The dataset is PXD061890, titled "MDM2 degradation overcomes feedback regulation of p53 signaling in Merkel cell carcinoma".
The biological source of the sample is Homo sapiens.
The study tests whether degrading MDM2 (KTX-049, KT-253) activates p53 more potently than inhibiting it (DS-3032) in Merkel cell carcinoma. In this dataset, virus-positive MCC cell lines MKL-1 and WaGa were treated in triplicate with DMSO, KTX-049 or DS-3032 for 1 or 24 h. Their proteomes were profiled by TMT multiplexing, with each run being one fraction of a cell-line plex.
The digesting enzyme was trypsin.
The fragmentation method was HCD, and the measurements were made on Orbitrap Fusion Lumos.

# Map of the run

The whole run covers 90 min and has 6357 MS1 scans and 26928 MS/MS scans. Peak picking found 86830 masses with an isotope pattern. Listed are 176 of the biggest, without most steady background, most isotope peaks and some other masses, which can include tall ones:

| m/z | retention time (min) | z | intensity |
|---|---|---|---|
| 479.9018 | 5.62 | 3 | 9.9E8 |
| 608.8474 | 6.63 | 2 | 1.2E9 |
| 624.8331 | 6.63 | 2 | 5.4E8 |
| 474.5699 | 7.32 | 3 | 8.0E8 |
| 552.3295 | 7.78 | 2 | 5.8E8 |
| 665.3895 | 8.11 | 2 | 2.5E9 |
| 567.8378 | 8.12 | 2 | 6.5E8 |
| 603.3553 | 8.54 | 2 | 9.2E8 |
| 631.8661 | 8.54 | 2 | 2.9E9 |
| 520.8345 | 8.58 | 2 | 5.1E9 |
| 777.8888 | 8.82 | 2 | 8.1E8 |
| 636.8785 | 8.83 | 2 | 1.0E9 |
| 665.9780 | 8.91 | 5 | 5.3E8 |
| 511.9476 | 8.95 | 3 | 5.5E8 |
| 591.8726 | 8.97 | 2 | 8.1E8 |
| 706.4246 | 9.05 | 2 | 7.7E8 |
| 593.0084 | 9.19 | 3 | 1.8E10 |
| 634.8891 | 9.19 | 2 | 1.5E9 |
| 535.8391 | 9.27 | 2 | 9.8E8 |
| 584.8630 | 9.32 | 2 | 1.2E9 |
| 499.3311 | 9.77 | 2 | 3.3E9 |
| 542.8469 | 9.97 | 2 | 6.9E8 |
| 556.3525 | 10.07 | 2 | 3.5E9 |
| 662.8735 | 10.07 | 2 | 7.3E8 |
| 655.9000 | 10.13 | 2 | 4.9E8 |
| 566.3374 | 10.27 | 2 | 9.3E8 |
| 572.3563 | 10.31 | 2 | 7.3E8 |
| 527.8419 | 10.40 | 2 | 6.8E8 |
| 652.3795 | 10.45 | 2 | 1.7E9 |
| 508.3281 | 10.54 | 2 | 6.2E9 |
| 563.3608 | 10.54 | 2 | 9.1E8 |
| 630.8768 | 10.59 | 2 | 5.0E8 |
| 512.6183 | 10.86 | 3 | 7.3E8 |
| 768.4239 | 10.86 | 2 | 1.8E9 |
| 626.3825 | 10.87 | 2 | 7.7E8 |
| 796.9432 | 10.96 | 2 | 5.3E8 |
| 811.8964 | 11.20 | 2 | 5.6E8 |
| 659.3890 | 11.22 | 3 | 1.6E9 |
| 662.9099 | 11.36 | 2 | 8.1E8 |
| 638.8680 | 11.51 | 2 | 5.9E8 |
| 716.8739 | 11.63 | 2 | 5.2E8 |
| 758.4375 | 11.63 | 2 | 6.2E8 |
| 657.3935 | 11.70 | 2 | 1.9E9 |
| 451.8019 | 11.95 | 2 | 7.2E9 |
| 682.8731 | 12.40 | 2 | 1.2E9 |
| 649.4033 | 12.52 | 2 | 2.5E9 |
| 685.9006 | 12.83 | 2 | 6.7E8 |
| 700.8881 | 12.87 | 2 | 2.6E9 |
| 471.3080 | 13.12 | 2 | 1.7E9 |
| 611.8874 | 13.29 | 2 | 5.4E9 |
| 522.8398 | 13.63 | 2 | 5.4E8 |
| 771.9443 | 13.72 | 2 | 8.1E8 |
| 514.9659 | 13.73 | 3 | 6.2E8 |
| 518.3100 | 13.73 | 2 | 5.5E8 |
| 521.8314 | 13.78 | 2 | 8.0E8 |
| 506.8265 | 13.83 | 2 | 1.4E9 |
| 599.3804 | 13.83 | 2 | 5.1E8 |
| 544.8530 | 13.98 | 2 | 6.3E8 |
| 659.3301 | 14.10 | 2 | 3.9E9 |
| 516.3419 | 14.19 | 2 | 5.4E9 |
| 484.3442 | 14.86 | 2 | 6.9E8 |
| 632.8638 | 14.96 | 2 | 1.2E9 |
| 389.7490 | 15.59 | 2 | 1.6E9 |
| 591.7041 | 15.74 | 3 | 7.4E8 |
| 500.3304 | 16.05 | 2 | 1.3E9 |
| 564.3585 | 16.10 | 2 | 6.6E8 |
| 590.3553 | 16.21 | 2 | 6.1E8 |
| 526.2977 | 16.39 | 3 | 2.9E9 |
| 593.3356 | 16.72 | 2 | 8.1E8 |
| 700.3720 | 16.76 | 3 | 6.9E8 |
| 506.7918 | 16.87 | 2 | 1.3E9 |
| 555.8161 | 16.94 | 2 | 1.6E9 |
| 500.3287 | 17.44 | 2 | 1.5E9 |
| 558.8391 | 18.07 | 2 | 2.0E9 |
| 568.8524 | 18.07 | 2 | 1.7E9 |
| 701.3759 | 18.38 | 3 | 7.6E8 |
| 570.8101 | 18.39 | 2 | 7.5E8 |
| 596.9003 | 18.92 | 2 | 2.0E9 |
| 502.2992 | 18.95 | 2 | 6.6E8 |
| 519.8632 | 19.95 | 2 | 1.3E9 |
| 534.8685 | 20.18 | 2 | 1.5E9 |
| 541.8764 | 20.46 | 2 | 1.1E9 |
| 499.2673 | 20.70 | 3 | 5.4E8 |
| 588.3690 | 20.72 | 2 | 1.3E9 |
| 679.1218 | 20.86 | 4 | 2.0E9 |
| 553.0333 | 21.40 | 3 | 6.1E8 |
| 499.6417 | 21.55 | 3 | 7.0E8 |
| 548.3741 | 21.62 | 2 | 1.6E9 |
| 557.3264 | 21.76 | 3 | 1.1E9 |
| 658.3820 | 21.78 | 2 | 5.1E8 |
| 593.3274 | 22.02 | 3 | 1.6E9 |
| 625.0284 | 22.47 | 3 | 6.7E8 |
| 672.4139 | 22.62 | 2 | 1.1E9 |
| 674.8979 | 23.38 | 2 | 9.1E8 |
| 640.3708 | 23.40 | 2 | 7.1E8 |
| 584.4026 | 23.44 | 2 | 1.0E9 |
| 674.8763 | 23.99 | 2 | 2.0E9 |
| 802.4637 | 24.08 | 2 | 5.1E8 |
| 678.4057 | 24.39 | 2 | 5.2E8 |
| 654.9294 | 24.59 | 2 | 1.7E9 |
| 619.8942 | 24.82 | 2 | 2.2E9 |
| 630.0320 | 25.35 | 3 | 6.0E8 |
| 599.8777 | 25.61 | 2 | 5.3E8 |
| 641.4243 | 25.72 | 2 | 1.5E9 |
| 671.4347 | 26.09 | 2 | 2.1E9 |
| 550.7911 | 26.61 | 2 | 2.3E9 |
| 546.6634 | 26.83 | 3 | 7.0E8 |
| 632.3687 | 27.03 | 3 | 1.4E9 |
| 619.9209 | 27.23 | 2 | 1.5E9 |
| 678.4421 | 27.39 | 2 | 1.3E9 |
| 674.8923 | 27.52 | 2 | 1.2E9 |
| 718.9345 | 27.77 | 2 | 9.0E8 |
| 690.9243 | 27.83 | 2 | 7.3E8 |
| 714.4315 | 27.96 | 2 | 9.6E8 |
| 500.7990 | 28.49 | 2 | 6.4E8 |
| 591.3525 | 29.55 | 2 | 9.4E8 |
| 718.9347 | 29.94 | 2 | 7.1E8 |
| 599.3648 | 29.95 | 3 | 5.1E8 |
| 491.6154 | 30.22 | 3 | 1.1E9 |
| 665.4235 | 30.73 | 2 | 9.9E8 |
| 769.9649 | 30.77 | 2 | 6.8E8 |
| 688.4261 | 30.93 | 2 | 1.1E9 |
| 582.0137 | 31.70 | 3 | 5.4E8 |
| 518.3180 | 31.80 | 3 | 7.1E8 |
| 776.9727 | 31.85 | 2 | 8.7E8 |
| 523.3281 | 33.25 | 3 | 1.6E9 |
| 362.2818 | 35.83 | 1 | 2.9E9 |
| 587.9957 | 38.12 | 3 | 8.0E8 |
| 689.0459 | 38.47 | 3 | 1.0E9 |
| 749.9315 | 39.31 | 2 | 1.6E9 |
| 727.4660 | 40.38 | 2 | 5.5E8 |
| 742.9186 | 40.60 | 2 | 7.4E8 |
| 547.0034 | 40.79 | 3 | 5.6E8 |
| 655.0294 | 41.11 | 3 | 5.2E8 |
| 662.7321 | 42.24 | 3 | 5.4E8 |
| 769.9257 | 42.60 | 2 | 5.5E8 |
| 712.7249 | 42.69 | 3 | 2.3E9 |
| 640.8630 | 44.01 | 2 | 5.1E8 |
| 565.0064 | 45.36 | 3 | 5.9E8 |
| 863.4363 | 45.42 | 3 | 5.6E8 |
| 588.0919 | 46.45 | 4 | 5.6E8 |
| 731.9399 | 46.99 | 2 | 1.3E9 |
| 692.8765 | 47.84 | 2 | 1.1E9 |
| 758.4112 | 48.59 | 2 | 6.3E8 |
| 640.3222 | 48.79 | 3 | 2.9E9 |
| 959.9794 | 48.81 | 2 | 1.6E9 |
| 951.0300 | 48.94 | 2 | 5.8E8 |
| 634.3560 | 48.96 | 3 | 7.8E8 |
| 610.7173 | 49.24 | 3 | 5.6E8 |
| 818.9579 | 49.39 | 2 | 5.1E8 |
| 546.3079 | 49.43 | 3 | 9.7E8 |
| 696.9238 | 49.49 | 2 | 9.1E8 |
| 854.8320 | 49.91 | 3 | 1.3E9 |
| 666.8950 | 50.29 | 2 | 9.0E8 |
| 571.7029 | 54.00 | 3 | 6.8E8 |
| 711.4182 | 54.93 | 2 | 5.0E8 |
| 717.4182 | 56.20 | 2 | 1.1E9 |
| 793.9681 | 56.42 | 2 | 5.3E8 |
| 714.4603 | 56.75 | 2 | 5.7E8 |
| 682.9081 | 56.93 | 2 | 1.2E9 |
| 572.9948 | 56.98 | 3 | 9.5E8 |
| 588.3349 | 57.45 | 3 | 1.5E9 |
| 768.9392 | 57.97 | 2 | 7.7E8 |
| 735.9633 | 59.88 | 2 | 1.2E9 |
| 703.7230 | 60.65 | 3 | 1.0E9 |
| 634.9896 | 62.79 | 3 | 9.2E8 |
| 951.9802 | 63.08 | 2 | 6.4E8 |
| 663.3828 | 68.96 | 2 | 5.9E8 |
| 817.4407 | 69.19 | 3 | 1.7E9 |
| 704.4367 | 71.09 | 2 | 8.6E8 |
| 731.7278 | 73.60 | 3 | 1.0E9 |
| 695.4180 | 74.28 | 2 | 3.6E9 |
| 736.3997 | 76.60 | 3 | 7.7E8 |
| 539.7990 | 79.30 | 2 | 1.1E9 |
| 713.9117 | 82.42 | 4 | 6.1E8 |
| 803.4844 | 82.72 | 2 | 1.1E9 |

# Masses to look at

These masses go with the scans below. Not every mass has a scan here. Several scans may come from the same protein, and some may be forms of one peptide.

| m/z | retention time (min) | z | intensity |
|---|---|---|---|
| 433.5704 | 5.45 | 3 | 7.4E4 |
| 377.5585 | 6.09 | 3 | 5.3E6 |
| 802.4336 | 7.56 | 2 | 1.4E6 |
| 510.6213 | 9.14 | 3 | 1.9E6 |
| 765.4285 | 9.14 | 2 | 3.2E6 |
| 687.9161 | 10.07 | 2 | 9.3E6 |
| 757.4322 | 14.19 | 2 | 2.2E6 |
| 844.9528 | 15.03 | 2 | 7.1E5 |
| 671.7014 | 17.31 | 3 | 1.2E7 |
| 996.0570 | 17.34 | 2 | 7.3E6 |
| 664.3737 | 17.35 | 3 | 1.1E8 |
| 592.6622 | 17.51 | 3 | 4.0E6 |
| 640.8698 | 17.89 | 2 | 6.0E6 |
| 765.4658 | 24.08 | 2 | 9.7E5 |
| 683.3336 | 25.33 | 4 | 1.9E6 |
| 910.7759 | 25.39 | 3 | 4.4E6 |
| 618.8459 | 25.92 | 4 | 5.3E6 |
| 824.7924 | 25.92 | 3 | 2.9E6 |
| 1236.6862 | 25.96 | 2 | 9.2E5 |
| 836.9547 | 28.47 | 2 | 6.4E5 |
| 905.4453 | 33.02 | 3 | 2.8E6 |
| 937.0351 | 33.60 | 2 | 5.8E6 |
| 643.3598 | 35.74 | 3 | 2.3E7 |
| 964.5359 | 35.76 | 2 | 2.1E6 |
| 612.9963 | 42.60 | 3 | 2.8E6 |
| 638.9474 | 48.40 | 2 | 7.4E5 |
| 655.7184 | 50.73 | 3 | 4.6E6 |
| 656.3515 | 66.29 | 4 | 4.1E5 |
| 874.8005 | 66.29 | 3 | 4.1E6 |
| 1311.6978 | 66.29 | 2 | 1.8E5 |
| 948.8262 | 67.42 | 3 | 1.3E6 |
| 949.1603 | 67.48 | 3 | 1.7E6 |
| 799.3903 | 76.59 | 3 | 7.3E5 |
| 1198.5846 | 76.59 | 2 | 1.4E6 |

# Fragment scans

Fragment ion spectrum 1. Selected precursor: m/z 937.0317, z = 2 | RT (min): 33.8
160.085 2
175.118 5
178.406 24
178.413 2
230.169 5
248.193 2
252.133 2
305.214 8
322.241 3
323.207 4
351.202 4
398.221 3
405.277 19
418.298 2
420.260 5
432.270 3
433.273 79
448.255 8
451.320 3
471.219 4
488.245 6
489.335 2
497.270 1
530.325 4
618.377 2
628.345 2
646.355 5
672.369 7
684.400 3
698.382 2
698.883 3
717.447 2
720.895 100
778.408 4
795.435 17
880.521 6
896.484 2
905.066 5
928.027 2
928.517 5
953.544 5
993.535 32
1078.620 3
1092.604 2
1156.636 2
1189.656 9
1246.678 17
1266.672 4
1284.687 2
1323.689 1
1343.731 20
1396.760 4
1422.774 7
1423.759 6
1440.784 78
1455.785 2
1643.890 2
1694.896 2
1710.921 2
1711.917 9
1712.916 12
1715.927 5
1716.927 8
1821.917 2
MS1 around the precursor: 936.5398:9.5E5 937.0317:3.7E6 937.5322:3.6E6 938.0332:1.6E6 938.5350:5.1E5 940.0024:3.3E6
Matched peaks:
y1+ +R 175.118
y4+ +PSE 488.245
y6+ +PL 698.382
y7+ +P 795.435
y7++ 398.221
y8+ +T 896.484
y9+ +P 993.535
y9++ 497.270
y10+ +V 1092.604
y11+ +P 1189.656
y12+ +G 1246.678
y13+ +P 1343.731
y13++ 672.369
y14+ +P 1440.784
y14++ 720.895
b1+ +[TMTpro]-Q 433.273
b2+ +P 530.325
b4+ +PG 684.400
b6+ +PV 880.521
b8+ +PT 1078.620
y4-NH3+ 471.219
y7-NH3+ 778.408
y14-H2O+ 1422.774
y14-NH3+ 1423.759
a1+ 405.277
precursor-H2O++ 928.027
precursor-NH3++ 928.517
internal PPG 252.133
internal PGPV 351.202
internal PPGPV 448.255
whole tag 305.214
Plausible peptides:
#1 [TMTpro]-QPPGPVPTPPLPSER, very strong, 99%
Source protein: ARF GTPase-activating protein GIT1 (GIT1, Q9Y2X7)

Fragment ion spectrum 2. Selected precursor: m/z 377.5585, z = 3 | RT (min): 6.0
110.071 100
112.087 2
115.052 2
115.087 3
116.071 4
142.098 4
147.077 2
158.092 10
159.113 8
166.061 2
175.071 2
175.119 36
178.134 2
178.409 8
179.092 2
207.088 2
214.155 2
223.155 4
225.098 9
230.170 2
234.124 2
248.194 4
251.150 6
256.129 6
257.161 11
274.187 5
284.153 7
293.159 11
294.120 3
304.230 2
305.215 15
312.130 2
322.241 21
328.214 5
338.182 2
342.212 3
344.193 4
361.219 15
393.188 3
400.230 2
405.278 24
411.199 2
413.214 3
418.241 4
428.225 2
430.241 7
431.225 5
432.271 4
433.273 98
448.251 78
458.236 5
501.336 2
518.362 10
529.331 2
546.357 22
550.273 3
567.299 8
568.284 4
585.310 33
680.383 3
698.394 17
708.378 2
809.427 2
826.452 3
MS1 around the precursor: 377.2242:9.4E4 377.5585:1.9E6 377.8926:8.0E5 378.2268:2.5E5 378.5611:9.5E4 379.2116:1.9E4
Matched peaks:
y1+ +R 175.119
y2+ +V 274.187
y3+ +S 361.219
y4+ +S 448.251
y5+ +H 585.310
y5++ 293.159
y6+ +L 698.394
b1+ +[TMTpro]-Q 433.273
b2+ +L 546.357
b3++ +H 342.212
y1-NH3+ 158.092
y2-NH3+ 257.161
y3-NH3+ 344.193
y4-H2O+ 430.241
y4-NH3+ 431.225
y5-H2O+ 567.299
y5-NH3+ 568.284
y5-H2O++ 284.153
y6-H2O+ 680.383
b2-NH3+ 529.331
a1+ 405.278
a2+ 518.362
internal SS-CO 147.077
internal SS 175.071
internal HS-H2O 207.088
internal LH-CO 223.155
internal HS 225.098
internal LH 251.150
internal HSS-H2O 294.120
internal HSS 312.130
internal LHS 338.182
internal HSSV 411.199
imm. H 110.071
imm. R-NH3 112.087
whole tag 305.215
Plausible peptides:
#1 [TMTpro]-QLHSSVR, very strong, 99%
Source protein: ARF GTPase-activating protein GIT1 (GIT1, Q9Y2X7) (or a close relative)

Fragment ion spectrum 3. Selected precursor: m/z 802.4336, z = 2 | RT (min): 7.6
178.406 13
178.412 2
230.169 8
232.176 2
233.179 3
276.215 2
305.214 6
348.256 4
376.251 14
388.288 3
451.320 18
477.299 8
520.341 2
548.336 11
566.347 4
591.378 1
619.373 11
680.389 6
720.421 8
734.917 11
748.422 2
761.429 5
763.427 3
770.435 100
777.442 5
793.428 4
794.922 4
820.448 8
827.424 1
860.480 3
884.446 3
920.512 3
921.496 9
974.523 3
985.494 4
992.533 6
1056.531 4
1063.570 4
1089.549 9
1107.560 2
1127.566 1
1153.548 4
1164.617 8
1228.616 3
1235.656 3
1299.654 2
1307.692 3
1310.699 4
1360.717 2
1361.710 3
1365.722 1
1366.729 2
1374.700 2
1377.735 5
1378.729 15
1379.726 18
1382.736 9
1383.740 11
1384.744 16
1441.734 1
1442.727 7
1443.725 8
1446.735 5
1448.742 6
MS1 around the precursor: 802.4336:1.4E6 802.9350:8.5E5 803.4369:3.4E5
Matched peaks:
y1+ +K[TMTpro] 451.320
y2+ +D 566.347
y3+ +N 680.389
y4+ +M[Oxidation] 827.424
y5+ +G 884.446
y6+ +T 985.494
y7+ +A 1056.531
y8+ +A 1127.566
y9+ +T 1228.616
b1+ +[TMTpro]-A 376.251
b2+ +T 477.299
b3+ +A 548.336
b4+ +A 619.373
b5+ +T 720.421
b6+ +G 777.442
b9+ +M[Oxidation]ND 1153.548
y4-CH4SO+ 763.427
y5-CH4SO+ 820.448
y6-CH4SO+ 921.496
y7-CH4SO+ 992.533
y8-CH4SO+ 1063.570
y9-CH4SO+ 1164.617
b7-CH4SO+ 860.480
b8-CH4SO+ 974.523
b9-CH4SO+ 1089.549
a1+ 348.256
a3+ 520.341
a4+ 591.378
precursor-CH4SO++ 770.435
precursor-H2O++ 793.428
whole tag 305.214
Plausible peptides:
#1 [TMTpro]-ATAATGM[Oxidation]NDK[TMTpro], very strong, 99%
Source protein: Kinesin-like protein KIF14 (KIF14, Q15058)

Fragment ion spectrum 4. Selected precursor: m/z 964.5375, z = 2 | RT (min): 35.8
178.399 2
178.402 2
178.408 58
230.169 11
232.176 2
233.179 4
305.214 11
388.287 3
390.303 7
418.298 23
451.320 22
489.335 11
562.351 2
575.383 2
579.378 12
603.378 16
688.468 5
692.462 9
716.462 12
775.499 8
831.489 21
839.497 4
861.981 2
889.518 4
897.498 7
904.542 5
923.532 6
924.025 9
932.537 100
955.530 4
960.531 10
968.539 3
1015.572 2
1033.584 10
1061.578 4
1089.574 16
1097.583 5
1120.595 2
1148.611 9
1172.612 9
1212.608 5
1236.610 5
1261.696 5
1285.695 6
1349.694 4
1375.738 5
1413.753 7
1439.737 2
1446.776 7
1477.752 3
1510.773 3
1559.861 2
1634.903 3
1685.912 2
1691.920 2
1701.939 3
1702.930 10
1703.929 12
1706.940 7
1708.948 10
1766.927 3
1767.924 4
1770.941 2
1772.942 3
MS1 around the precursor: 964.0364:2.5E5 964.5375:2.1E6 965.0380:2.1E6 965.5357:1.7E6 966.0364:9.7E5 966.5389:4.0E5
Matched peaks:
y1+ +K[TMTpro] 451.320
y2+ +Q 579.378
y3+ +L 692.462
y4+ +M[Oxidation] 839.497
y5+ +E 968.539
y6+ +E 1097.583
y7+ +D 1212.608
y9+ +NI 1439.737
y10+ +A 1510.773
b1+ +[TMTpro]-L 418.298
b2+ +A 489.335
b3+ +N 603.378
b4+ +I 716.462
b5+ +D 831.489
b6+ +E 960.531
b7+ +E 1089.574
b8+ +M[Oxidation] 1236.610
b9+ +L 1349.694
b10+ +Q 1477.752
y2-NH3+ 562.351
y4-CH4SO+ 775.499
y5-CH4SO+ 904.542
y6-CH4SO+ 1033.584
y7-CH4SO+ 1148.611
y8-CH4SO+ 1261.696
y9-CH4SO+ 1375.738
y10-CH4SO+ 1446.776
b8-CH4SO+ 1172.612
b9-CH4SO+ 1285.695
b10-CH4SO+ 1413.753
a1+ 390.303
a3+ 575.383
a4+ 688.468
a6+ 932.537
a7+ 1061.578
precursor-H2O++ 955.530
whole tag 305.214
Plausible peptides:
#1 [TMTpro]-LANIDEEM[Oxidation]LQK[TMTpro], very strong, 99%
Source protein: Arginine--tRNA ligase, cytoplasmic (RARS1, P54136)

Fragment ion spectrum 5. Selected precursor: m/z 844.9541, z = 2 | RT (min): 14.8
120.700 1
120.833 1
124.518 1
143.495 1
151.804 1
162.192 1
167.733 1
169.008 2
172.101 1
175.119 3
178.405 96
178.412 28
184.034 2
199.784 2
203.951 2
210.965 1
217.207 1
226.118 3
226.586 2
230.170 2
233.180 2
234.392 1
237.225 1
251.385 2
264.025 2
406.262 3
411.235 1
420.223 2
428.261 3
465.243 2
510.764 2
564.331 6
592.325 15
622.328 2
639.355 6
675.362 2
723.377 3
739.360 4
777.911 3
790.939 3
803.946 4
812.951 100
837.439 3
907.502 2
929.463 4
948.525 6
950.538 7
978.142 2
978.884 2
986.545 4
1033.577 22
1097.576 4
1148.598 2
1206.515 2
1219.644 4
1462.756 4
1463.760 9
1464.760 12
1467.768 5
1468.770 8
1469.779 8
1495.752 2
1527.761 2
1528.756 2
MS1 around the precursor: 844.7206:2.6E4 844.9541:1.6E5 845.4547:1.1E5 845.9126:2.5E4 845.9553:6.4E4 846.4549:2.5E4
Matched peaks:
y1+ +R 175.119
y4+ +PVG 428.261
y6+ +PN 639.355
y9+ +PLT 950.538
y10+ +M[Oxidation] 1097.576
b1+ +[TMTpro]-T 406.262
b3+ +AD 592.325
b4+ +M[Oxidation] 739.360
y4-NH3+ 411.235
y6-NH3+ 622.328
y7-NH3+ 723.377
y10-CH4SO+ 1033.577
y11-CH4SO+ 1148.598
y12-CH4SO+ 1219.644
b4-CH4SO+ 675.362
b7-CH4SO+ 986.545
a3+ 564.331
precursor-CH4SO++ 812.951
Plausible peptides:
#1 [TMTpro]-TADM[Oxidation]PLTPNPVGR, strong, 90%
Source protein: Kinesin-like protein KIF14 (KIF14, Q15058)

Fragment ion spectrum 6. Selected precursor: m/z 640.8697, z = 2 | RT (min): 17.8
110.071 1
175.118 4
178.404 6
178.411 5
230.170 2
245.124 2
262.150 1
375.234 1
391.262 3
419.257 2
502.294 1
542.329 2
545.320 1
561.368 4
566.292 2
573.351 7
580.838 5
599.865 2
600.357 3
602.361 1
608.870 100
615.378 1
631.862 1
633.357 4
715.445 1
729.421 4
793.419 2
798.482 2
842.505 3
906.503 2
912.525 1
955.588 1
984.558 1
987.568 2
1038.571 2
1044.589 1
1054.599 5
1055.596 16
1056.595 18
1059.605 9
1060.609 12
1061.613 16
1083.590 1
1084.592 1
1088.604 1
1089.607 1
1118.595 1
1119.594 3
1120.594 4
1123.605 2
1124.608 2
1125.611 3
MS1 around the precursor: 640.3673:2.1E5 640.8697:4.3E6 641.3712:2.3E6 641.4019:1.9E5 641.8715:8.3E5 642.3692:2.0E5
Matched peaks:
y1+ +R 175.118
y2+ +S 262.150
y3+ +I 375.234
y5+ +NI 602.361
y6+ +I 715.445
b1+ +[TMTpro]-N 419.257
b2+ +M[Oxidation] 566.292
b4+ +IN 793.419
b5+ +I 906.503
y2-NH3+ 245.124
y7-CH4SO+ 798.482
b2-CH4SO+ 502.294
b3-CH4SO+ 615.378
b4-CH4SO+ 729.421
b5-CH4SO+ 842.505
b6-CH4SO+ 955.588
b7-H2O+ 1088.604
a1+ 391.262
precursor-CH4SO++ 608.870
precursor-H2O++ 631.862
b7-H2O+ M+1 1089.607
Plausible peptides:
#1 [TMTpro]-NM[Oxidation]INIISR, strong, 90%
Source protein: Arginine--tRNA ligase, cytoplasmic (RARS1, P54136)

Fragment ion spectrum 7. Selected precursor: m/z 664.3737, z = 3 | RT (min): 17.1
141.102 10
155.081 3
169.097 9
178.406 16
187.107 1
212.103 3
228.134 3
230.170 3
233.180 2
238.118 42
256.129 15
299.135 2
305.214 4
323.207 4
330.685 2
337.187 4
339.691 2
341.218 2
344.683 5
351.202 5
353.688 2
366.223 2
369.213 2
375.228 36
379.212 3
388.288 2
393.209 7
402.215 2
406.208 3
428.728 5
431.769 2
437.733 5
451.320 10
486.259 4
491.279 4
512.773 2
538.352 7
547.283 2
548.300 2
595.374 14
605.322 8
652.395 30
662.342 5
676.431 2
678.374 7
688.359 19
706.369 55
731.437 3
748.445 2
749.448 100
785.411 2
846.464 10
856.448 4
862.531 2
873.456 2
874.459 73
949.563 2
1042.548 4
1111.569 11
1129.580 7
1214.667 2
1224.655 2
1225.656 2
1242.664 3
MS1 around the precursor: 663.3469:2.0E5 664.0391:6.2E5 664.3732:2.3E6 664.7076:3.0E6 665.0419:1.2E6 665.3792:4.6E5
Matched peaks:
y1+ +K[TMTpro] 451.320
y2+ +S 538.352
y3+ +G 595.374
y4+ +G 652.395
y5+ +P 749.448
y5++ 375.228
y6+ +L 862.531
y6++ 431.769
y7+ +S 949.563
b2+ +[TMTpro]-GE 491.279
b3+ +G 548.300
b4+ +G 605.322
b5+ +T 706.369
b7+ +PA 874.459
b9+ +PA 1042.548
b10+ +S 1129.580
b11+ +L 1242.664
y5-H2O+ 731.437
y5-H2O++ 366.223
b5-H2O+ 688.359
b6-H2O+ 785.411
b7-H2O+ 856.448
b10-H2O+ 1111.569
b11-H2O+ 1224.655
a5+ 678.374
a7+ 846.464
a11+ 1214.667
internal PA-CO 141.102
internal PG 155.081
internal PA 169.097
internal PGG 212.103
internal GTP-H2O 238.118
internal GTP 256.129
internal PGGS 299.135
internal PAPA 337.187
internal PASL 369.213
whole tag 305.214
b11-H2O+ M+1 1225.656
Plausible peptides:
#1 [TMTpro]-GEGGTPAPASLPGGSK[TMTpro], very strong, 99%
Source protein: Zinc finger protein 385A (ZNF385A, Q96PM9)

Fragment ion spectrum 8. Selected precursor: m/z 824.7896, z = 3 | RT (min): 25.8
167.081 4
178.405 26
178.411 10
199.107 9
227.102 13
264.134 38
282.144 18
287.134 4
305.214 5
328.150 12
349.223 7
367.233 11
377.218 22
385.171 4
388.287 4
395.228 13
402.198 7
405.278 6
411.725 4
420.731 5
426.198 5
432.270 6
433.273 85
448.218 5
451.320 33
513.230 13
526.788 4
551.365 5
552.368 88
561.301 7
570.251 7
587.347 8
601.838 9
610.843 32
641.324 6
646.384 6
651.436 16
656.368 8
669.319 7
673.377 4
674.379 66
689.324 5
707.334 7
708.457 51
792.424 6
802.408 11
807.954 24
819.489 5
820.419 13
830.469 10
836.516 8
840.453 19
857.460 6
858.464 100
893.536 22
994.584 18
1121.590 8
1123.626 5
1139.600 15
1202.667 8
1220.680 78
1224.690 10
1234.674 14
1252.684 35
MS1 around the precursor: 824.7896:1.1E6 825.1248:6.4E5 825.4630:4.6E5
Matched peaks:
y1+ +K[TMTpro] 451.320
y2+ +T 552.368
y3+ +V 651.436
y4+ +G 708.457
y5+ +Q 836.516
y6+ +G 893.536
y7+ +T 994.584
y8+ +E 1123.626
y9+ +P 1220.680
y9++ 610.843
y13++ 807.954
b1+ +[TMTpro]-Q 433.273
b3+ +PG 587.347
b4+ +S 674.379
b6+ +PS 858.464
b9+ +PPS 1139.600
b10+ +I 1252.684
y5-NH3+ 819.489
y9-H2O+ 1202.667
y9-H2O++ 601.838
b4-H2O+ 656.368
b6-H2O+ 840.453
b9-H2O+ 1121.590
b10-H2O+ 1234.674
a1+ 405.278
a4+ 646.384
a6+ 830.469
a10+ 1224.690
internal PE-CO 199.107
internal PE 227.102
internal PSP-H2O 264.134
internal PSP 282.144
internal TGQ 287.134
internal PET 328.150
internal PETG 385.171
internal PPSI 395.228
internal PGSPS 426.198
internal PETGQ 513.230
internal PETGQG 570.251
whole tag 305.214
Plausible peptides:
#1 [TMTpro]-QPGSPSPPSIPETGQGVTK[TMTpro], very strong, 99%
Source protein: Zinc finger protein 385A (ZNF385A, Q96PM9)

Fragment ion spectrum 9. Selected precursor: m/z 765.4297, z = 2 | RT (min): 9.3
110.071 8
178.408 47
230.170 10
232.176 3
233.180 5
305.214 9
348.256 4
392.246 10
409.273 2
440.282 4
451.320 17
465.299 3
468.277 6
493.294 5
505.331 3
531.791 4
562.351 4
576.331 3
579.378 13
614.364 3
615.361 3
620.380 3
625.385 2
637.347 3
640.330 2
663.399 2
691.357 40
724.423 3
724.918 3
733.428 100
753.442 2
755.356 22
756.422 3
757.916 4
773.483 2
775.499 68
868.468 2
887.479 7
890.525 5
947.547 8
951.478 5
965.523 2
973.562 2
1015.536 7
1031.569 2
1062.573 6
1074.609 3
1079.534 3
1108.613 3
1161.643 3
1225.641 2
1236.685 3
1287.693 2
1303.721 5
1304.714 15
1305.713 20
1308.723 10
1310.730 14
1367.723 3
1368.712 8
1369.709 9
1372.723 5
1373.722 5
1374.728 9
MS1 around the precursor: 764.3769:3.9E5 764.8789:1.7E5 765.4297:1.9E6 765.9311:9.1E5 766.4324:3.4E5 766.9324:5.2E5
Matched peaks:
y1+ +K[TMTpro] 451.320
y2+ +Q 579.378
y4+ +PV 775.499
y5+ +D 890.525
b1+ +[TMTpro]-S 392.246
b2+ +T 493.294
b3+ +M[Oxidation] 640.330
b4+ +D 755.356
b6+ +PV 951.478
b7+ +Q 1079.534
y2-NH3+ 562.351
y6-CH4SO+ 973.562
y7-CH4SO+ 1074.609
b3-CH4SO+ 576.331
b4-CH4SO+ 691.357
b6-CH4SO+ 887.479
b7-CH4SO+ 1015.536
a2+ 465.299
precursor-CH4SO++ 733.428
precursor-H2O++ 756.422
whole tag 305.214
Plausible peptides:
#1 [TMTpro]-STM[Oxidation]DPVQK[TMTpro], very strong, 99%
Source protein: Zinc finger protein 385A (ZNF385A, Q96PM9) (or a close relative)

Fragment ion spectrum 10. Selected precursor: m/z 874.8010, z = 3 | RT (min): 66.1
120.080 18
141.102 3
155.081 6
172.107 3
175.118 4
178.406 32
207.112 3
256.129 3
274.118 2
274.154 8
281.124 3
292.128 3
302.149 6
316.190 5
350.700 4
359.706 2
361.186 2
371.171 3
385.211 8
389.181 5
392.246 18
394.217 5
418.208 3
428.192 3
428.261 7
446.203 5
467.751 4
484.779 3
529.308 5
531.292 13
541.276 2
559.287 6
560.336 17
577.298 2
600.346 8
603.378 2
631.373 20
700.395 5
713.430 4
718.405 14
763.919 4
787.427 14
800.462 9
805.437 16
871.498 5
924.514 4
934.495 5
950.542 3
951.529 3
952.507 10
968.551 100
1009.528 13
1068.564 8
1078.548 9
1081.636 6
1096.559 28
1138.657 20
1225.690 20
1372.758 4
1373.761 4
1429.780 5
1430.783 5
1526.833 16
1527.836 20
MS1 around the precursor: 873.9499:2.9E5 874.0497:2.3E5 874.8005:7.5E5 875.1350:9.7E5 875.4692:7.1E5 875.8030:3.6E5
Matched peaks:
y1+ +R 175.118
y4+ +GPV 428.261
y5+ +T 529.308
y6+ +A 600.346
y7+ +L 713.430
y8+ +S 800.462
y9+ +A 871.498
y10+ +P 968.551
y10++ 484.779
y11+ +L 1081.636
y12+ +G 1138.657
y13+ +S 1225.690
y14+ +F 1372.758
y15+ +G 1429.780
y16+ +P 1526.833
y16++ 763.919
b1+ +[TMTpro]-S 392.246
b3+ +PA 560.336
b4+ +A 631.373
b5+ +S 718.405
b6+ +S 805.437
b7+ +F 952.507
b8+ +G 1009.528
b9+ +S 1096.559
y10-H2O+ 950.542
y10-NH3+ 951.529
b5-H2O+ 700.395
b6-H2O+ 787.427
b7-H2O+ 934.495
b9-H2O+ 1078.548
a4+ 603.378
a7+ 924.514
a9+ 1068.564
internal PG 155.081
internal PAS 256.129
internal SFG-H2O 274.118
internal SFG 292.128
internal PGF 302.149
internal FGSP 389.181
internal PGFSG 446.203
internal PGFSGL 559.287
imm. F 120.080
y14+ M+1 1373.761
y15+ M+1 1430.783
y16+ M+1 1527.836
Plausible peptides:
#1 [TMTpro]-SPAASSFGSPGFSGLPASLATGPVR, very strong, 99%
Source protein: Nucleoporin NUP42 (NUP42, O15504)

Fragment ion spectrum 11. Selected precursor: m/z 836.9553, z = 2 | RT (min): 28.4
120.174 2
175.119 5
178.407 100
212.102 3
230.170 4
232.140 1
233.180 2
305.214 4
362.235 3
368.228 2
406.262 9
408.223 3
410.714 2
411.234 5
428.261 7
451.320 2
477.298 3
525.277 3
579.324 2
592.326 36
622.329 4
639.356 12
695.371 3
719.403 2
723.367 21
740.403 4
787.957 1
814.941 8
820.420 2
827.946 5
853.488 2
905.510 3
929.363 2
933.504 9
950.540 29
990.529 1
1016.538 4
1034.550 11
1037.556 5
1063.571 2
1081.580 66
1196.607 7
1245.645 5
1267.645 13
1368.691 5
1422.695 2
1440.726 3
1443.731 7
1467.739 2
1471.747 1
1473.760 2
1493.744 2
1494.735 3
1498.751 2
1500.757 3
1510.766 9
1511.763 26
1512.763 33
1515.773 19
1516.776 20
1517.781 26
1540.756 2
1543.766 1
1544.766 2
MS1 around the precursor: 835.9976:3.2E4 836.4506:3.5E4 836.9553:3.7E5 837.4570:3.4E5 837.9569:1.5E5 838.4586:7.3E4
Relative to scan 5, the neutral mass is about 16.00 Da lighter. The peaks in common include scan 5's b1+, b3+, y1+, y4+, y6+ and y9+. Moved by the same mass: scan 5's b4+ to 723.367, y10+ to 1081.580.
Matched peaks:
y1+ +R 175.119
y2+ +G 232.140
y4+ +PV 428.261
y6+ +PN 639.356
y7+ +T 740.403
y8+ +L 853.488
y9+ +P 950.540
y10+ +M 1081.580
y11+ +D 1196.607
y12+ +A 1267.645
b1+ +[TMTpro]-T 406.262
b2+ +A 477.298
b3+ +D 592.326
b4+ +M 723.367
b5+ +P 820.420
b6+ +L 933.504
b7+ +T 1034.550
b9+ +PN 1245.645
y4-NH3+ 411.234
y5-NH3+ 525.277
y6-NH3+ 622.329
y10-H2O+ 1063.571
b7-H2O+ 1016.538
a4+ 695.371
a6+ 905.510
precursor-H2O++ 827.946
internal PN 212.102
internal PNPV 408.223
whole tag 305.214
Plausible peptides:
#1 [TMTpro]-TADMPLTPNPVGR, very strong, 99%
Source protein: Kinesin-like protein KIF14 (KIF14, Q15058)

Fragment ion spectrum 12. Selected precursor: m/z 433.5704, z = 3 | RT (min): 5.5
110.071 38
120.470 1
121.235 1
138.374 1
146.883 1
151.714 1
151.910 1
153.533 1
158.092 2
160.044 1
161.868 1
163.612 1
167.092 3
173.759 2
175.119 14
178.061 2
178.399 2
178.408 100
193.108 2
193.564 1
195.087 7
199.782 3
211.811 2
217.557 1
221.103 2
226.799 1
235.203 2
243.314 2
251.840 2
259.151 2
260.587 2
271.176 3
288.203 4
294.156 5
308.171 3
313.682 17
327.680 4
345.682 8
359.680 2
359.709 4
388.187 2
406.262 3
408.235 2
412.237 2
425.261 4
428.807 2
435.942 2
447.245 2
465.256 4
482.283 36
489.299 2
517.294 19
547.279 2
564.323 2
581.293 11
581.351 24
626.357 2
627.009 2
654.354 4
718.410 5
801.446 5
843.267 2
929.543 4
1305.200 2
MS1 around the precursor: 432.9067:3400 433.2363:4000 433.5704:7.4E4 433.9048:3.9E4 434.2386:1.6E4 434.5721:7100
Matched peaks:
y1+ +R 175.119
y2+ +L 288.203
y3+ +H 425.261
y4+ +G 482.283
y5+ +V 581.351
y6+ +H 718.410
y6++ 359.709
b2+ +[TMTpro]-EM[Oxidation] 581.293
b3++ +H 359.680
y1-NH3+ 158.092
y2-NH3+ 271.176
y3-NH3+ 408.235
y4-NH3+ 465.256
y5-NH3+ 564.323
y7-CH4SO+ 801.446
b2-CH4SO+ 517.294
b3-CH4SO+ 654.354
a1+ 406.262
precursor-CH4SO+++ 412.237
internal HVG 294.156
internal GHL 308.171
imm. H 110.071
Plausible peptides:
#1 [TMTpro]-EM[Oxidation]HVGHLR, very strong, 99%
Source protein: Arginine--tRNA ligase, cytoplasmic (RARS1, P54136)

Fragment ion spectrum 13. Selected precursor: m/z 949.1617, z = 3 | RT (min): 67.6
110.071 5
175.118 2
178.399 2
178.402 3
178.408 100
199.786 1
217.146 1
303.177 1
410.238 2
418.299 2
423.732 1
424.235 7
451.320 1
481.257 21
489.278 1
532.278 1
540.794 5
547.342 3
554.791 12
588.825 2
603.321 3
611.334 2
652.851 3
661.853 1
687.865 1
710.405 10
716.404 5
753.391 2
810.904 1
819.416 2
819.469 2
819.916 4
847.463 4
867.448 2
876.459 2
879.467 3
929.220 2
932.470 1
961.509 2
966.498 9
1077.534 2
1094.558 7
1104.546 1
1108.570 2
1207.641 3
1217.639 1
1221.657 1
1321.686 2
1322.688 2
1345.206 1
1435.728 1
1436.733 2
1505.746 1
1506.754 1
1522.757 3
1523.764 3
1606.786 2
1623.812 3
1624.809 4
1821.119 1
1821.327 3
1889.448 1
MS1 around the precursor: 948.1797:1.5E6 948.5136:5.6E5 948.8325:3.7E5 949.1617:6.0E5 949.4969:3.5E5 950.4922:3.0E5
Matched peaks:
y1+ +R 175.118
y2+ +Q 303.177
y4+ +SV 489.278
y5+ +N 603.321
y6+ +L 716.404
y7+ +Y 879.467
y8+ +S 966.498
y9+ +Q 1094.558
y10+ +L 1207.641
y11+ +N 1321.686
y12+ +N 1435.728
y13+ +S 1522.757
y14+ +T 1623.812
b1+ +[TMTpro]-L 418.299
b2+ +E 547.342
b3+ +Y 710.405
b4+ +H 847.463
b4++ 424.235
b5+ +N 961.509
b5++ 481.257
b6+ +F 1108.570
b6++ 554.791
b7+ +L 1221.657
b7++ 611.334
b8++ +T 661.853
b11++ +SNN 819.416
y9-NH3+ 1077.534
y14-NH3+ 1606.786
b8-H2O++ 652.851
b10-NH3+ 1506.754
b10-H2O++ 753.391
b11-NH3++ 810.904
b12-NH3++ 867.448
a4+ 819.469
imm. H 110.071
b11++ M+1 819.916
y11+ M+1 1322.688
y12+ M+1 1436.733
y13+ M+1 1523.764
y14+ M+1 1624.809
Plausible peptides:
#1 [TMTpro]-LEYHNFLTSNNLQSYLNSVQR picked at isotope +1, very strong, 99%
Source protein: Nucleoporin NUP42 (NUP42, O15504)

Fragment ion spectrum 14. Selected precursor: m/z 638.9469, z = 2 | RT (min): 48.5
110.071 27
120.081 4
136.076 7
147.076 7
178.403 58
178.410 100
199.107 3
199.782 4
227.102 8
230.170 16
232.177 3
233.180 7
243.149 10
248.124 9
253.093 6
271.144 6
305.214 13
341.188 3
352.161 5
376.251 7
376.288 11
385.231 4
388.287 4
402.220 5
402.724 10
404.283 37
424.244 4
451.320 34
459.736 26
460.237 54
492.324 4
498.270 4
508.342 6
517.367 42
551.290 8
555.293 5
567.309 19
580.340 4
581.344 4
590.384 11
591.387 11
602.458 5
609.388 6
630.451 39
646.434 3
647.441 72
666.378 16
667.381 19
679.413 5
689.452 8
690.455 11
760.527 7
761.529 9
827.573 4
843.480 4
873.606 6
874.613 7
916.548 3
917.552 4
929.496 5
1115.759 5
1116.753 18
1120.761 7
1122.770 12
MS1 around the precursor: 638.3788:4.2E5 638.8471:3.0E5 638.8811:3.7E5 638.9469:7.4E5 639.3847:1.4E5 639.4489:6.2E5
Matched peaks: no assignments
Plausible peptides: no confident match

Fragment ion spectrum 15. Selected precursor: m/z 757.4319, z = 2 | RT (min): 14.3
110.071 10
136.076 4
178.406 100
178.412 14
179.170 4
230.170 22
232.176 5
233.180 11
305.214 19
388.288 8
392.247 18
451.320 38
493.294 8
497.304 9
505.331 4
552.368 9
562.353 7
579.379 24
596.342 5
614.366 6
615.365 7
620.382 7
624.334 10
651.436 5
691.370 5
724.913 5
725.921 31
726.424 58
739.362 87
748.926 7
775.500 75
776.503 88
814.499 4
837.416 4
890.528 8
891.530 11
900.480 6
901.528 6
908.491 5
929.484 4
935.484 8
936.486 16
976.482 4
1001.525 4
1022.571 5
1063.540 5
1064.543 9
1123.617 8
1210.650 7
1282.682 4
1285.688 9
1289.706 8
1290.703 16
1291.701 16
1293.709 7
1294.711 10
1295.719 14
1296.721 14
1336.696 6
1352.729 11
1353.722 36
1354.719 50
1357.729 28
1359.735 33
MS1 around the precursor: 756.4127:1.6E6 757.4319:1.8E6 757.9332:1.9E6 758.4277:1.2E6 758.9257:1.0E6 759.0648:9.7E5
Against scan 9, the neutral mass is about 16.00 Da lighter. Shared peaks include that scan's b1+, b2+, y1+, y2+, y4+ and y5+. Shifted by that mass: scan 9's b3+ to 624.334, b4+ to 739.362, b6+ to 935.484, b7+ to 1063.540.
Matched peaks:
y1+ +K[TMTpro] 451.320
y2+ +Q 579.379
y4+ +PV 775.500
y5+ +D 890.528
b1+ +[TMTpro]-S 392.247
b2+ +T 493.294
b3+ +M 624.334
b4+ +D 739.362
b6+ +PV 935.484
b7+ +Q 1063.540
y2-NH3+ 562.353
a3+ 596.342
whole tag 305.214
Plausible peptides:
#1 [TMTpro]-STMDPVQK[TMTpro], very strong, 99%
Source protein: Zinc finger protein 385A (ZNF385A, Q96PM9) (or a close relative)

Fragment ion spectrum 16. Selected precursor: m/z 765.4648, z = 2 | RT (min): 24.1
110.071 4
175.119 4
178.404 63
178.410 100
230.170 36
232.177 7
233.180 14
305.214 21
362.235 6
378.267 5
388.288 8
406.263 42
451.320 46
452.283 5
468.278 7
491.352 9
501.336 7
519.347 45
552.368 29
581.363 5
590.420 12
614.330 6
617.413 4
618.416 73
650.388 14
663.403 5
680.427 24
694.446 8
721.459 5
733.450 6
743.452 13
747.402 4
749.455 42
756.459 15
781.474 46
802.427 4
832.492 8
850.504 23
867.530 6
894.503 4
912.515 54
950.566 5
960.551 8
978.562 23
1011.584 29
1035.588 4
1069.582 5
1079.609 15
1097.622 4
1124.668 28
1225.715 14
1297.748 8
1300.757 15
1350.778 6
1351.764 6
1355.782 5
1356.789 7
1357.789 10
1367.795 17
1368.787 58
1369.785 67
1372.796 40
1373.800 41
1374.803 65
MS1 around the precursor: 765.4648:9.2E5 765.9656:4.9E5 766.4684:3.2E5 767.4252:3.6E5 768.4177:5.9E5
Matched peaks:
y1+ +K[TMTpro] 451.320
y2+ +T 552.368
y3+ +Q 680.427
y4+ +T 781.474
y5+ +M 912.515
y6+ +V 1011.584
y7+ +L 1124.668
b1+ +[TMTpro]-T 406.263
b2+ +L 519.347
b3+ +V 618.416
b4+ +M 749.455
b5+ +T 850.504
b6+ +Q 978.562
b7+ +T 1079.609
y3-NH3+ 663.403
y5-H2O+ 894.503
b2-H2O+ 501.336
b5-H2O+ 832.492
b6-H2O+ 960.551
a1+ 378.267
a2+ 491.352
a3+ 590.420
a4+ 721.459
a6+ 950.566
precursor-H2O++ 756.459
whole tag 305.214
Plausible peptides:
#1 [TMTpro]-TLVMTQTK[TMTpro], very strong, 99%
Source protein: Kinesin-like protein KIF14 (KIF14, Q15058)

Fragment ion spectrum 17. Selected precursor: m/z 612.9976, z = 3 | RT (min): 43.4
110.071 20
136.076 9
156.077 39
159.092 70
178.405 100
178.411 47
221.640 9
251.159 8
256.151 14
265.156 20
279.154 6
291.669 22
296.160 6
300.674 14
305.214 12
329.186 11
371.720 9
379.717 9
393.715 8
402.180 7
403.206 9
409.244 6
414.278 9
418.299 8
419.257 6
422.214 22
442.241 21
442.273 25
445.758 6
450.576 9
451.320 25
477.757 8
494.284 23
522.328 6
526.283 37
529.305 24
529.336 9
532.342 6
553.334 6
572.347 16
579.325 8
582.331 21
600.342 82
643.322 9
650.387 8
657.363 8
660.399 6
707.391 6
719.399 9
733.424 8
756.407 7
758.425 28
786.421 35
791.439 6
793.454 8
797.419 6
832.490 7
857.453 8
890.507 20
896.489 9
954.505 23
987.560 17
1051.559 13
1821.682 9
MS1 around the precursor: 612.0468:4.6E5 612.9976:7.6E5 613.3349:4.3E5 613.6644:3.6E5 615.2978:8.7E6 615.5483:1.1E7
Matched peaks:
y1+ +H 156.077
y3+ +M[Oxidation]V 402.180
y5+ +LQ 643.322
y6+ +L 756.407
y7+ +T 857.453
y8+ +P 954.505
y8++ 477.757
y9+ +P 1051.559
y9++ 526.283
b1+ +[TMTpro]-H 442.273
b1++ 221.640
b2+ +S 529.305
b2++ 265.156
b3+ +A 600.342
b3++ 300.674
b4+ +W 786.421
b4++ 393.715
b5++ +P 442.241
y5-CH4SO+ 579.325
y7-CH4SO+ 793.454
y8-CH4SO+ 890.507
y8-CH4SO++ 445.758
y9-CH4SO+ 987.560
y9-CH4SO++ 494.284
b2-H2O++ 256.151
b3-H2O+ 582.331
b3-H2O++ 291.669
a1+ 414.278
a3+ 572.347
a4+ 758.425
internal PPT 296.160
internal PPTL 409.244
internal PPTLL 522.328
internal PTLLQ 553.334
internal PPTLLQ 650.387
imm. H 110.071
imm. W 159.092
whole tag 305.214
Plausible peptides:
#1 [TMTpro]-HSAWPPTLLQM[Oxidation]VH, very strong, 99%
Source protein: ARF GTPase-activating protein GIT1 (GIT1, Q9Y2X7)

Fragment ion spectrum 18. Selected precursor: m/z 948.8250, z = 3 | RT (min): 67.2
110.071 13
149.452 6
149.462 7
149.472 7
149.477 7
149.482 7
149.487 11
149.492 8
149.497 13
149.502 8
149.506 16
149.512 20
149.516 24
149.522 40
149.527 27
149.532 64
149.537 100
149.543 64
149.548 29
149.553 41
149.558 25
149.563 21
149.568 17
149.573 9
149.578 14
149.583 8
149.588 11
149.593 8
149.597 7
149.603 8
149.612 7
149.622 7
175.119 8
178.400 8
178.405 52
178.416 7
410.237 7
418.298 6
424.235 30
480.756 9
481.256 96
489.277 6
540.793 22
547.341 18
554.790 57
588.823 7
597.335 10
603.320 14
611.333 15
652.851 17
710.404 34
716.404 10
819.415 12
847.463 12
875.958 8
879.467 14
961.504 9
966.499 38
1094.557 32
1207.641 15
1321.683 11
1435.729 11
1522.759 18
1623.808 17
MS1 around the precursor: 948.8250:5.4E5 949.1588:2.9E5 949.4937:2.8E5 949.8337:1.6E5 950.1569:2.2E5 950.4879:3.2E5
Matched peaks:
y1+ +R 175.119
y4+ +SVQ 489.277
y5+ +N 603.320
y6+ +L 716.404
y7+ +Y 879.467
y8+ +S 966.499
y9+ +Q 1094.557
y10+ +L 1207.641
y11+ +N 1321.683
y12+ +N 1435.729
y13+ +S 1522.759
y14+ +T 1623.808
b1+ +[TMTpro]-L 418.298
b2+ +E 547.341
b3+ +Y 710.404
b4+ +H 847.463
b4++ 424.235
b5+ +N 961.504
b5++ 481.256
b6++ +F 554.790
b7++ +L 611.333
b11++ 819.415
b12++ +L 875.958
b8-H2O++ 652.851
imm. H 110.071
Plausible peptides:
#1 [TMTpro]-LEYHNFLTSNNLQSYLNSVQR, very strong, 99%
Source protein: Nucleoporin NUP42 (NUP42, O15504)

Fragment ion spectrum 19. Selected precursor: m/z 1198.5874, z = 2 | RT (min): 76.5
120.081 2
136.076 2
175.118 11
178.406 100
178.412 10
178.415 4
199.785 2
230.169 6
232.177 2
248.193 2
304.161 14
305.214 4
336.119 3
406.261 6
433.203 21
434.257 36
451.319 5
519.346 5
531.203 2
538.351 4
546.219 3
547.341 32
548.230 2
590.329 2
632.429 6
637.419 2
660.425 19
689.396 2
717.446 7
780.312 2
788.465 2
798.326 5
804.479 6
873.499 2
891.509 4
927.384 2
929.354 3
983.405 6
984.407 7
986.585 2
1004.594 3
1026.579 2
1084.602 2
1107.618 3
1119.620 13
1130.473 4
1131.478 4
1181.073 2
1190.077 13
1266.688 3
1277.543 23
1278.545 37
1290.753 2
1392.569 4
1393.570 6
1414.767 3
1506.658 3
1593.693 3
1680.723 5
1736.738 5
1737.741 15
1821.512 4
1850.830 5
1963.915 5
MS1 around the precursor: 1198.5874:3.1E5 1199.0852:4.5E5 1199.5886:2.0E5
Matched peaks:
y1+ +R 175.118
y2+ +E 304.161
y3+ +E 433.203
y4+ +D 548.230
y6+ +SY 798.326
y8+ +GQ 983.405
y9+ +F 1130.473
y10+ +F 1277.543
y11+ +D 1392.569
y15+ 1736.738
b1+ +[TMTpro]-E 434.257
b2+ +L 547.341
b3+ +I 660.425
b4+ +G 717.446
b5+ +S 804.479
b6+ +S 891.509
b7+ +L 1004.594
b8+ +D 1119.620
b9+ +F 1266.688
y4-NH3+ 531.203
y6-H2O+ 780.312
b6-H2O+ 873.499
b7-H2O+ 986.585
a1+ 406.261
a2+ 519.346
a3+ 632.429
precursor-NH3++ 1190.077
imm. F 120.081
imm. Y 136.076
whole tag 305.214
y8+ M+1 984.407
y9+ M+1 1131.478
y11+ M+1 1393.570
Plausible peptides:
#1 [TMTpro]-ELIGSSLDFFGQSYDEER, very strong, 99%
Source protein: Kinesin-like protein KIF14 (KIF14, Q15058)

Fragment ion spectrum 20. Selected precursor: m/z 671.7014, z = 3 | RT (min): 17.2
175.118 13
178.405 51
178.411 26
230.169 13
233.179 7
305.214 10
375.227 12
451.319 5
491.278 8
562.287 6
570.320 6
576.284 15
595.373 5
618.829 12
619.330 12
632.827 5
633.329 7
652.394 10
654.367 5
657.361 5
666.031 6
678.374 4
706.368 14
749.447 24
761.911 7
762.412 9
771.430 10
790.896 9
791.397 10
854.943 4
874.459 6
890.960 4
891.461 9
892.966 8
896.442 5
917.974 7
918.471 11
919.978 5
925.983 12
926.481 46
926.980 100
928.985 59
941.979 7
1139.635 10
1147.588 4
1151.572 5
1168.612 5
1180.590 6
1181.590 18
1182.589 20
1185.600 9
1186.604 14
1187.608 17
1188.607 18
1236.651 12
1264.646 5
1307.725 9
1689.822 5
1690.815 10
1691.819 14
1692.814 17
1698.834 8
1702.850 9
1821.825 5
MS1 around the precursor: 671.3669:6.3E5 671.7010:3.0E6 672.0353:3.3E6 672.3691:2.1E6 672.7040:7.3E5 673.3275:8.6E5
Matched peaks: no assignments
Plausible peptides: unidentified

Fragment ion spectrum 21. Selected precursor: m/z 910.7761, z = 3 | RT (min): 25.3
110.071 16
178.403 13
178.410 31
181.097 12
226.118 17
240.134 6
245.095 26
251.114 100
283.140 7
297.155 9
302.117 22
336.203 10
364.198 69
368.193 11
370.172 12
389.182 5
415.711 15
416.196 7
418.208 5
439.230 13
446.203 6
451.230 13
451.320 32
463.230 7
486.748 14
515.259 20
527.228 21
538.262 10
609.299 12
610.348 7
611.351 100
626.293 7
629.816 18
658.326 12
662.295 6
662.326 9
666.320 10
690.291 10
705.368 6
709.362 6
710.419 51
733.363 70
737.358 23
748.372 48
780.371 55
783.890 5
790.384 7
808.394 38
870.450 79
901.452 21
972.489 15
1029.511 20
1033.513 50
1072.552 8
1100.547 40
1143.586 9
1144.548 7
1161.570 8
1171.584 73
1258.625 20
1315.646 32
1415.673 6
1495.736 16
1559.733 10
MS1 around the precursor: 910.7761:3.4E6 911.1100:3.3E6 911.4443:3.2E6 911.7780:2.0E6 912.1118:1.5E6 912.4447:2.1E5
Matched peaks:
y1+ +K[TMTpro] 451.320
y2+ +C[Carbamidomethyl] 611.351
y3+ +V 710.419
y4+ +C[Carbamidomethyl] 870.450
y5+ +Y 1033.513
y6+ +Q 1161.570
y7+ +P 1258.625
y7++ 629.816
y8+ +G 1315.646
y8++ 658.326
y10+ +PM[Oxidation] 1559.733
y10++ 780.371
b2+ +[Acetyl]-AH 251.114
b3+ +I 364.198
b7+ 662.326
b8+ +A 733.363
b9++ +P 415.711
b10+ +A 901.452
b10++ 451.230
b11+ +A 972.489
b11++ 486.748
b12+ +G 1029.511
b12++ 515.259
b13+ +A 1100.547
b14+ +A 1171.584
b16+ +PM[Oxidation] 1415.673
y6-NH3+ 1144.548
y10-CH4SO+ 1495.736
y10-CH4SO++ 748.372
a3+ 336.203
a8+ 705.368
a13+ 1072.552
a14+ 1143.586
internal PQ 226.118
internal APA 240.134
internal PM[Oxidation] 245.095
internal GPQ 283.140
internal GAPA 297.155
internal PM[Oxidation]G 302.117
internal PAAGA 368.193
internal PSGGA 370.172
internal PQY 389.182
internal PAAGAA 439.230
internal GPQY 446.203
internal PM[Oxidation]GPQ 527.228
internal PM[Oxidation]GPQY 690.291
imm. H 110.071
Plausible peptides:
#1 [Acetyl]-AHIPSGGAPAAGAAPM[Oxidation]GPQYC[Carbamidomethyl]VC[Carbamidomethyl]K[TMTpro], very strong, 99%
Source protein: Copine-2 (CPNE2, Q96FN4)

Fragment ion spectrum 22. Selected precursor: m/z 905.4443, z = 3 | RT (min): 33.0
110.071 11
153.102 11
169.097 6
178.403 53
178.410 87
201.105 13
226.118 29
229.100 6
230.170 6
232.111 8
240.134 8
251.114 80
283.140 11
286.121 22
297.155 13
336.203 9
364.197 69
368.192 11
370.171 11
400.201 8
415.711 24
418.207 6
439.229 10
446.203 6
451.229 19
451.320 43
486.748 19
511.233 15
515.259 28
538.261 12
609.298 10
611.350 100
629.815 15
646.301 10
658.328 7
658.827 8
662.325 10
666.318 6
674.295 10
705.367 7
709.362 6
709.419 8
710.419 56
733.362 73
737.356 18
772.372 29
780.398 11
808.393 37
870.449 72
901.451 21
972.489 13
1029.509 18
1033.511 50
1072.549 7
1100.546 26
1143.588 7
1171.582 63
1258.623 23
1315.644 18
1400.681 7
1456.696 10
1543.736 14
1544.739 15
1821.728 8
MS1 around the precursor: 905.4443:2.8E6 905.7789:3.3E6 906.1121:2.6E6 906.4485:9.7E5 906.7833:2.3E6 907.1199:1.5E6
Relative to scan 21, the neutral mass is about 16.00 Da lighter. Shared peaks include scan 21's y2+, y3+, y4+, y5+, y7+, y7++, y8+ and y8++. Moved by the same mass, divided by the ion's charge: that scan's y10+ to 1543.736, y10++ to 772.372.
Matched peaks:
y1+ +K[TMTpro] 451.320
y2+ +C[Carbamidomethyl] 611.350
y3+ +V 710.419
y4+ +C[Carbamidomethyl] 870.449
y5+ +Y 1033.511
y7+ +PQ 1258.623
y7++ 629.815
y8+ +G 1315.644
y8++ 658.328
y10+ +PM 1543.736
y10++ 772.372
b2+ +[Acetyl]-AH 251.114
b3+ +I 364.197
b7+ 662.325
b8+ +A 733.362
b9++ +P 415.711
b10+ +A 901.451
b10++ 451.229
b11+ +A 972.489
b11++ 486.748
b12+ +G 1029.509
b12++ 515.259
b13+ +A 1100.546
b14+ +A 1171.582
b17+ +PMG 1456.696
a3+ 336.203
a8+ 705.367
a13+ 1072.549
a14+ 1143.588
internal AP 169.097
internal PM-CO 201.105
internal PQ 226.118
internal PM 229.100
internal APA 240.134
internal GPQ 283.140
internal PMG 286.121
internal GAPA 297.155
internal PAAGA 368.192
internal PSGGA 370.171
internal PAAGAA 439.229
internal GPQY 446.203
internal PMGPQ 511.233
internal PMGPQY 674.295
imm. H 110.071
y8++ M+1 658.827
y10+ M+1 1544.739
Plausible peptides:
#1 [Acetyl]-AHIPSGGAPAAGAAPMGPQYC[Carbamidomethyl]VC[Carbamidomethyl]K[TMTpro], very strong, 99%
Source protein: Copine-2 (CPNE2, Q96FN4)

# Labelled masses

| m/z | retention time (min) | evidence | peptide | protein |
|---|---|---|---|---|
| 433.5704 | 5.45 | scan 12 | [TMTpro]-EM[Oxidation]HVGHLR | RARS1 |
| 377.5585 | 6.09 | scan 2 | [TMTpro]-QLHSSVR | GIT1 (or a close relative) |
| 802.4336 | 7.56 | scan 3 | [TMTpro]-ATAATGM[Oxidation]NDK[TMTpro] | KIF14 |
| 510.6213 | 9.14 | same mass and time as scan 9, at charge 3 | [TMTpro]-STM[Oxidation]DPVQK[TMTpro] | ZNF385A (or a close relative) |
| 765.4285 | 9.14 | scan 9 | [TMTpro]-STM[Oxidation]DPVQK[TMTpro] | ZNF385A (or a close relative) |
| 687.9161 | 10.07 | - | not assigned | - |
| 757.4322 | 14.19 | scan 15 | [TMTpro]-STMDPVQK[TMTpro] | ZNF385A (or a close relative) |
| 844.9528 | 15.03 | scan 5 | [TMTpro]-TADM[Oxidation]PLTPNPVGR | KIF14 |
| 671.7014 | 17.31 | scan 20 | not assigned | - |
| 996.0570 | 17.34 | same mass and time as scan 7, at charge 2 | [TMTpro]-GEGGTPAPASLPGGSK[TMTpro] | ZNF385A |
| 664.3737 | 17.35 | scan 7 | [TMTpro]-GEGGTPAPASLPGGSK[TMTpro] | ZNF385A |
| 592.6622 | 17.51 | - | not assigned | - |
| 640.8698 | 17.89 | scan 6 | [TMTpro]-NM[Oxidation]INIISR | RARS1 |
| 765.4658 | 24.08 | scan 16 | [TMTpro]-TLVMTQTK[TMTpro] | KIF14 |
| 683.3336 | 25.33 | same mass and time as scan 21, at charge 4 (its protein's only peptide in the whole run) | [Acetyl]-AHIPSGGAPAAGAAPM[Oxidation]GPQYC[Carbamidomethyl]VC[Carbamidomethyl]K[TMTpro] | CPNE2 (rests on one peptide) |
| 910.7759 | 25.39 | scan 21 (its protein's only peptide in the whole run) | [Acetyl]-AHIPSGGAPAAGAAPM[Oxidation]GPQYC[Carbamidomethyl]VC[Carbamidomethyl]K[TMTpro] | CPNE2 (rests on one peptide) |
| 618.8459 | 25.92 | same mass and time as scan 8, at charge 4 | [TMTpro]-QPGSPSPPSIPETGQGVTK[TMTpro] | ZNF385A |
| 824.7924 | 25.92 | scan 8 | [TMTpro]-QPGSPSPPSIPETGQGVTK[TMTpro] | ZNF385A |
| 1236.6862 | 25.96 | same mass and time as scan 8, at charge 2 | [TMTpro]-QPGSPSPPSIPETGQGVTK[TMTpro] | ZNF385A |
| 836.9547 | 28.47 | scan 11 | [TMTpro]-TADMPLTPNPVGR | KIF14 |
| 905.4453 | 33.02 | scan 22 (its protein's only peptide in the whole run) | [Acetyl]-AHIPSGGAPAAGAAPMGPQYC[Carbamidomethyl]VC[Carbamidomethyl]K[TMTpro] | CPNE2 (rests on one peptide) |
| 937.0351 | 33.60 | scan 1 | [TMTpro]-QPPGPVPTPPLPSER | GIT1 |
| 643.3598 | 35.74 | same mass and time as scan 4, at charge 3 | [TMTpro]-LANIDEEM[Oxidation]LQK[TMTpro] | RARS1 |
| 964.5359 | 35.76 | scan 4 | [TMTpro]-LANIDEEM[Oxidation]LQK[TMTpro] | RARS1 |
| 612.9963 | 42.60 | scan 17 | [TMTpro]-HSAWPPTLLQM[Oxidation]VH | GIT1 |
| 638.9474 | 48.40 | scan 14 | not assigned | - |
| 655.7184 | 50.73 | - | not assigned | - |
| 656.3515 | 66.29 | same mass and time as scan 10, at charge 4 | [TMTpro]-SPAASSFGSPGFSGLPASLATGPVR | NUP42 |
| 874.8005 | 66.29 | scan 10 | [TMTpro]-SPAASSFGSPGFSGLPASLATGPVR | NUP42 |
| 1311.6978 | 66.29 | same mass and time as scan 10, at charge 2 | [TMTpro]-SPAASSFGSPGFSGLPASLATGPVR | NUP42 |
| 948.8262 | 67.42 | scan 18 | [TMTpro]-LEYHNFLTSNNLQSYLNSVQR | NUP42 |
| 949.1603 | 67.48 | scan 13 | [TMTpro]-LEYHNFLTSNNLQSYLNSVQR picked at isotope +1 | NUP42 |
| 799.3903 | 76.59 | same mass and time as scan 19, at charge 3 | [TMTpro]-ELIGSSLDFFGQSYDEER | KIF14 |
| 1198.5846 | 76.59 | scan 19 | [TMTpro]-ELIGSSLDFFGQSYDEER | KIF14 |

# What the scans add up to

- Scans 1, 2 and 17: 3 peptides of ARF GTPase-activating protein GIT1 (GIT1, Q9Y2X7). These scans cover residues 53-65, 136-142 and 473-487 of its 761 residues. 1 of the peptides could also come from a close relative.
- Scans 3, 5, 11, 16 and 19: 4 peptides of Kinesin-like protein KIF14 (KIF14, Q15058). These scans cover residues 75-87, 557-566, 575-582 and 1244-1261 of its 1648 residues.
- Scans 4, 6 and 12: 3 peptides of Arginine--tRNA ligase, cytoplasmic (RARS1, P54136). These scans cover residues 72-79, 206-213 and 547-557 of its 660 residues.
- Scans 7, 8, 9 and 15: 3 peptides of Zinc finger protein 385A (ZNF385A, Q96PM9). These scans cover residues 48-55 and 157-191 of its 386 residues. 1 of the peptides could also come from a close relative.
- Scans 10, 13 and 18: 2 peptides of Nucleoporin NUP42 (NUP42, O15504). These scans cover residues 160-180 and 305-329 of its 423 residues.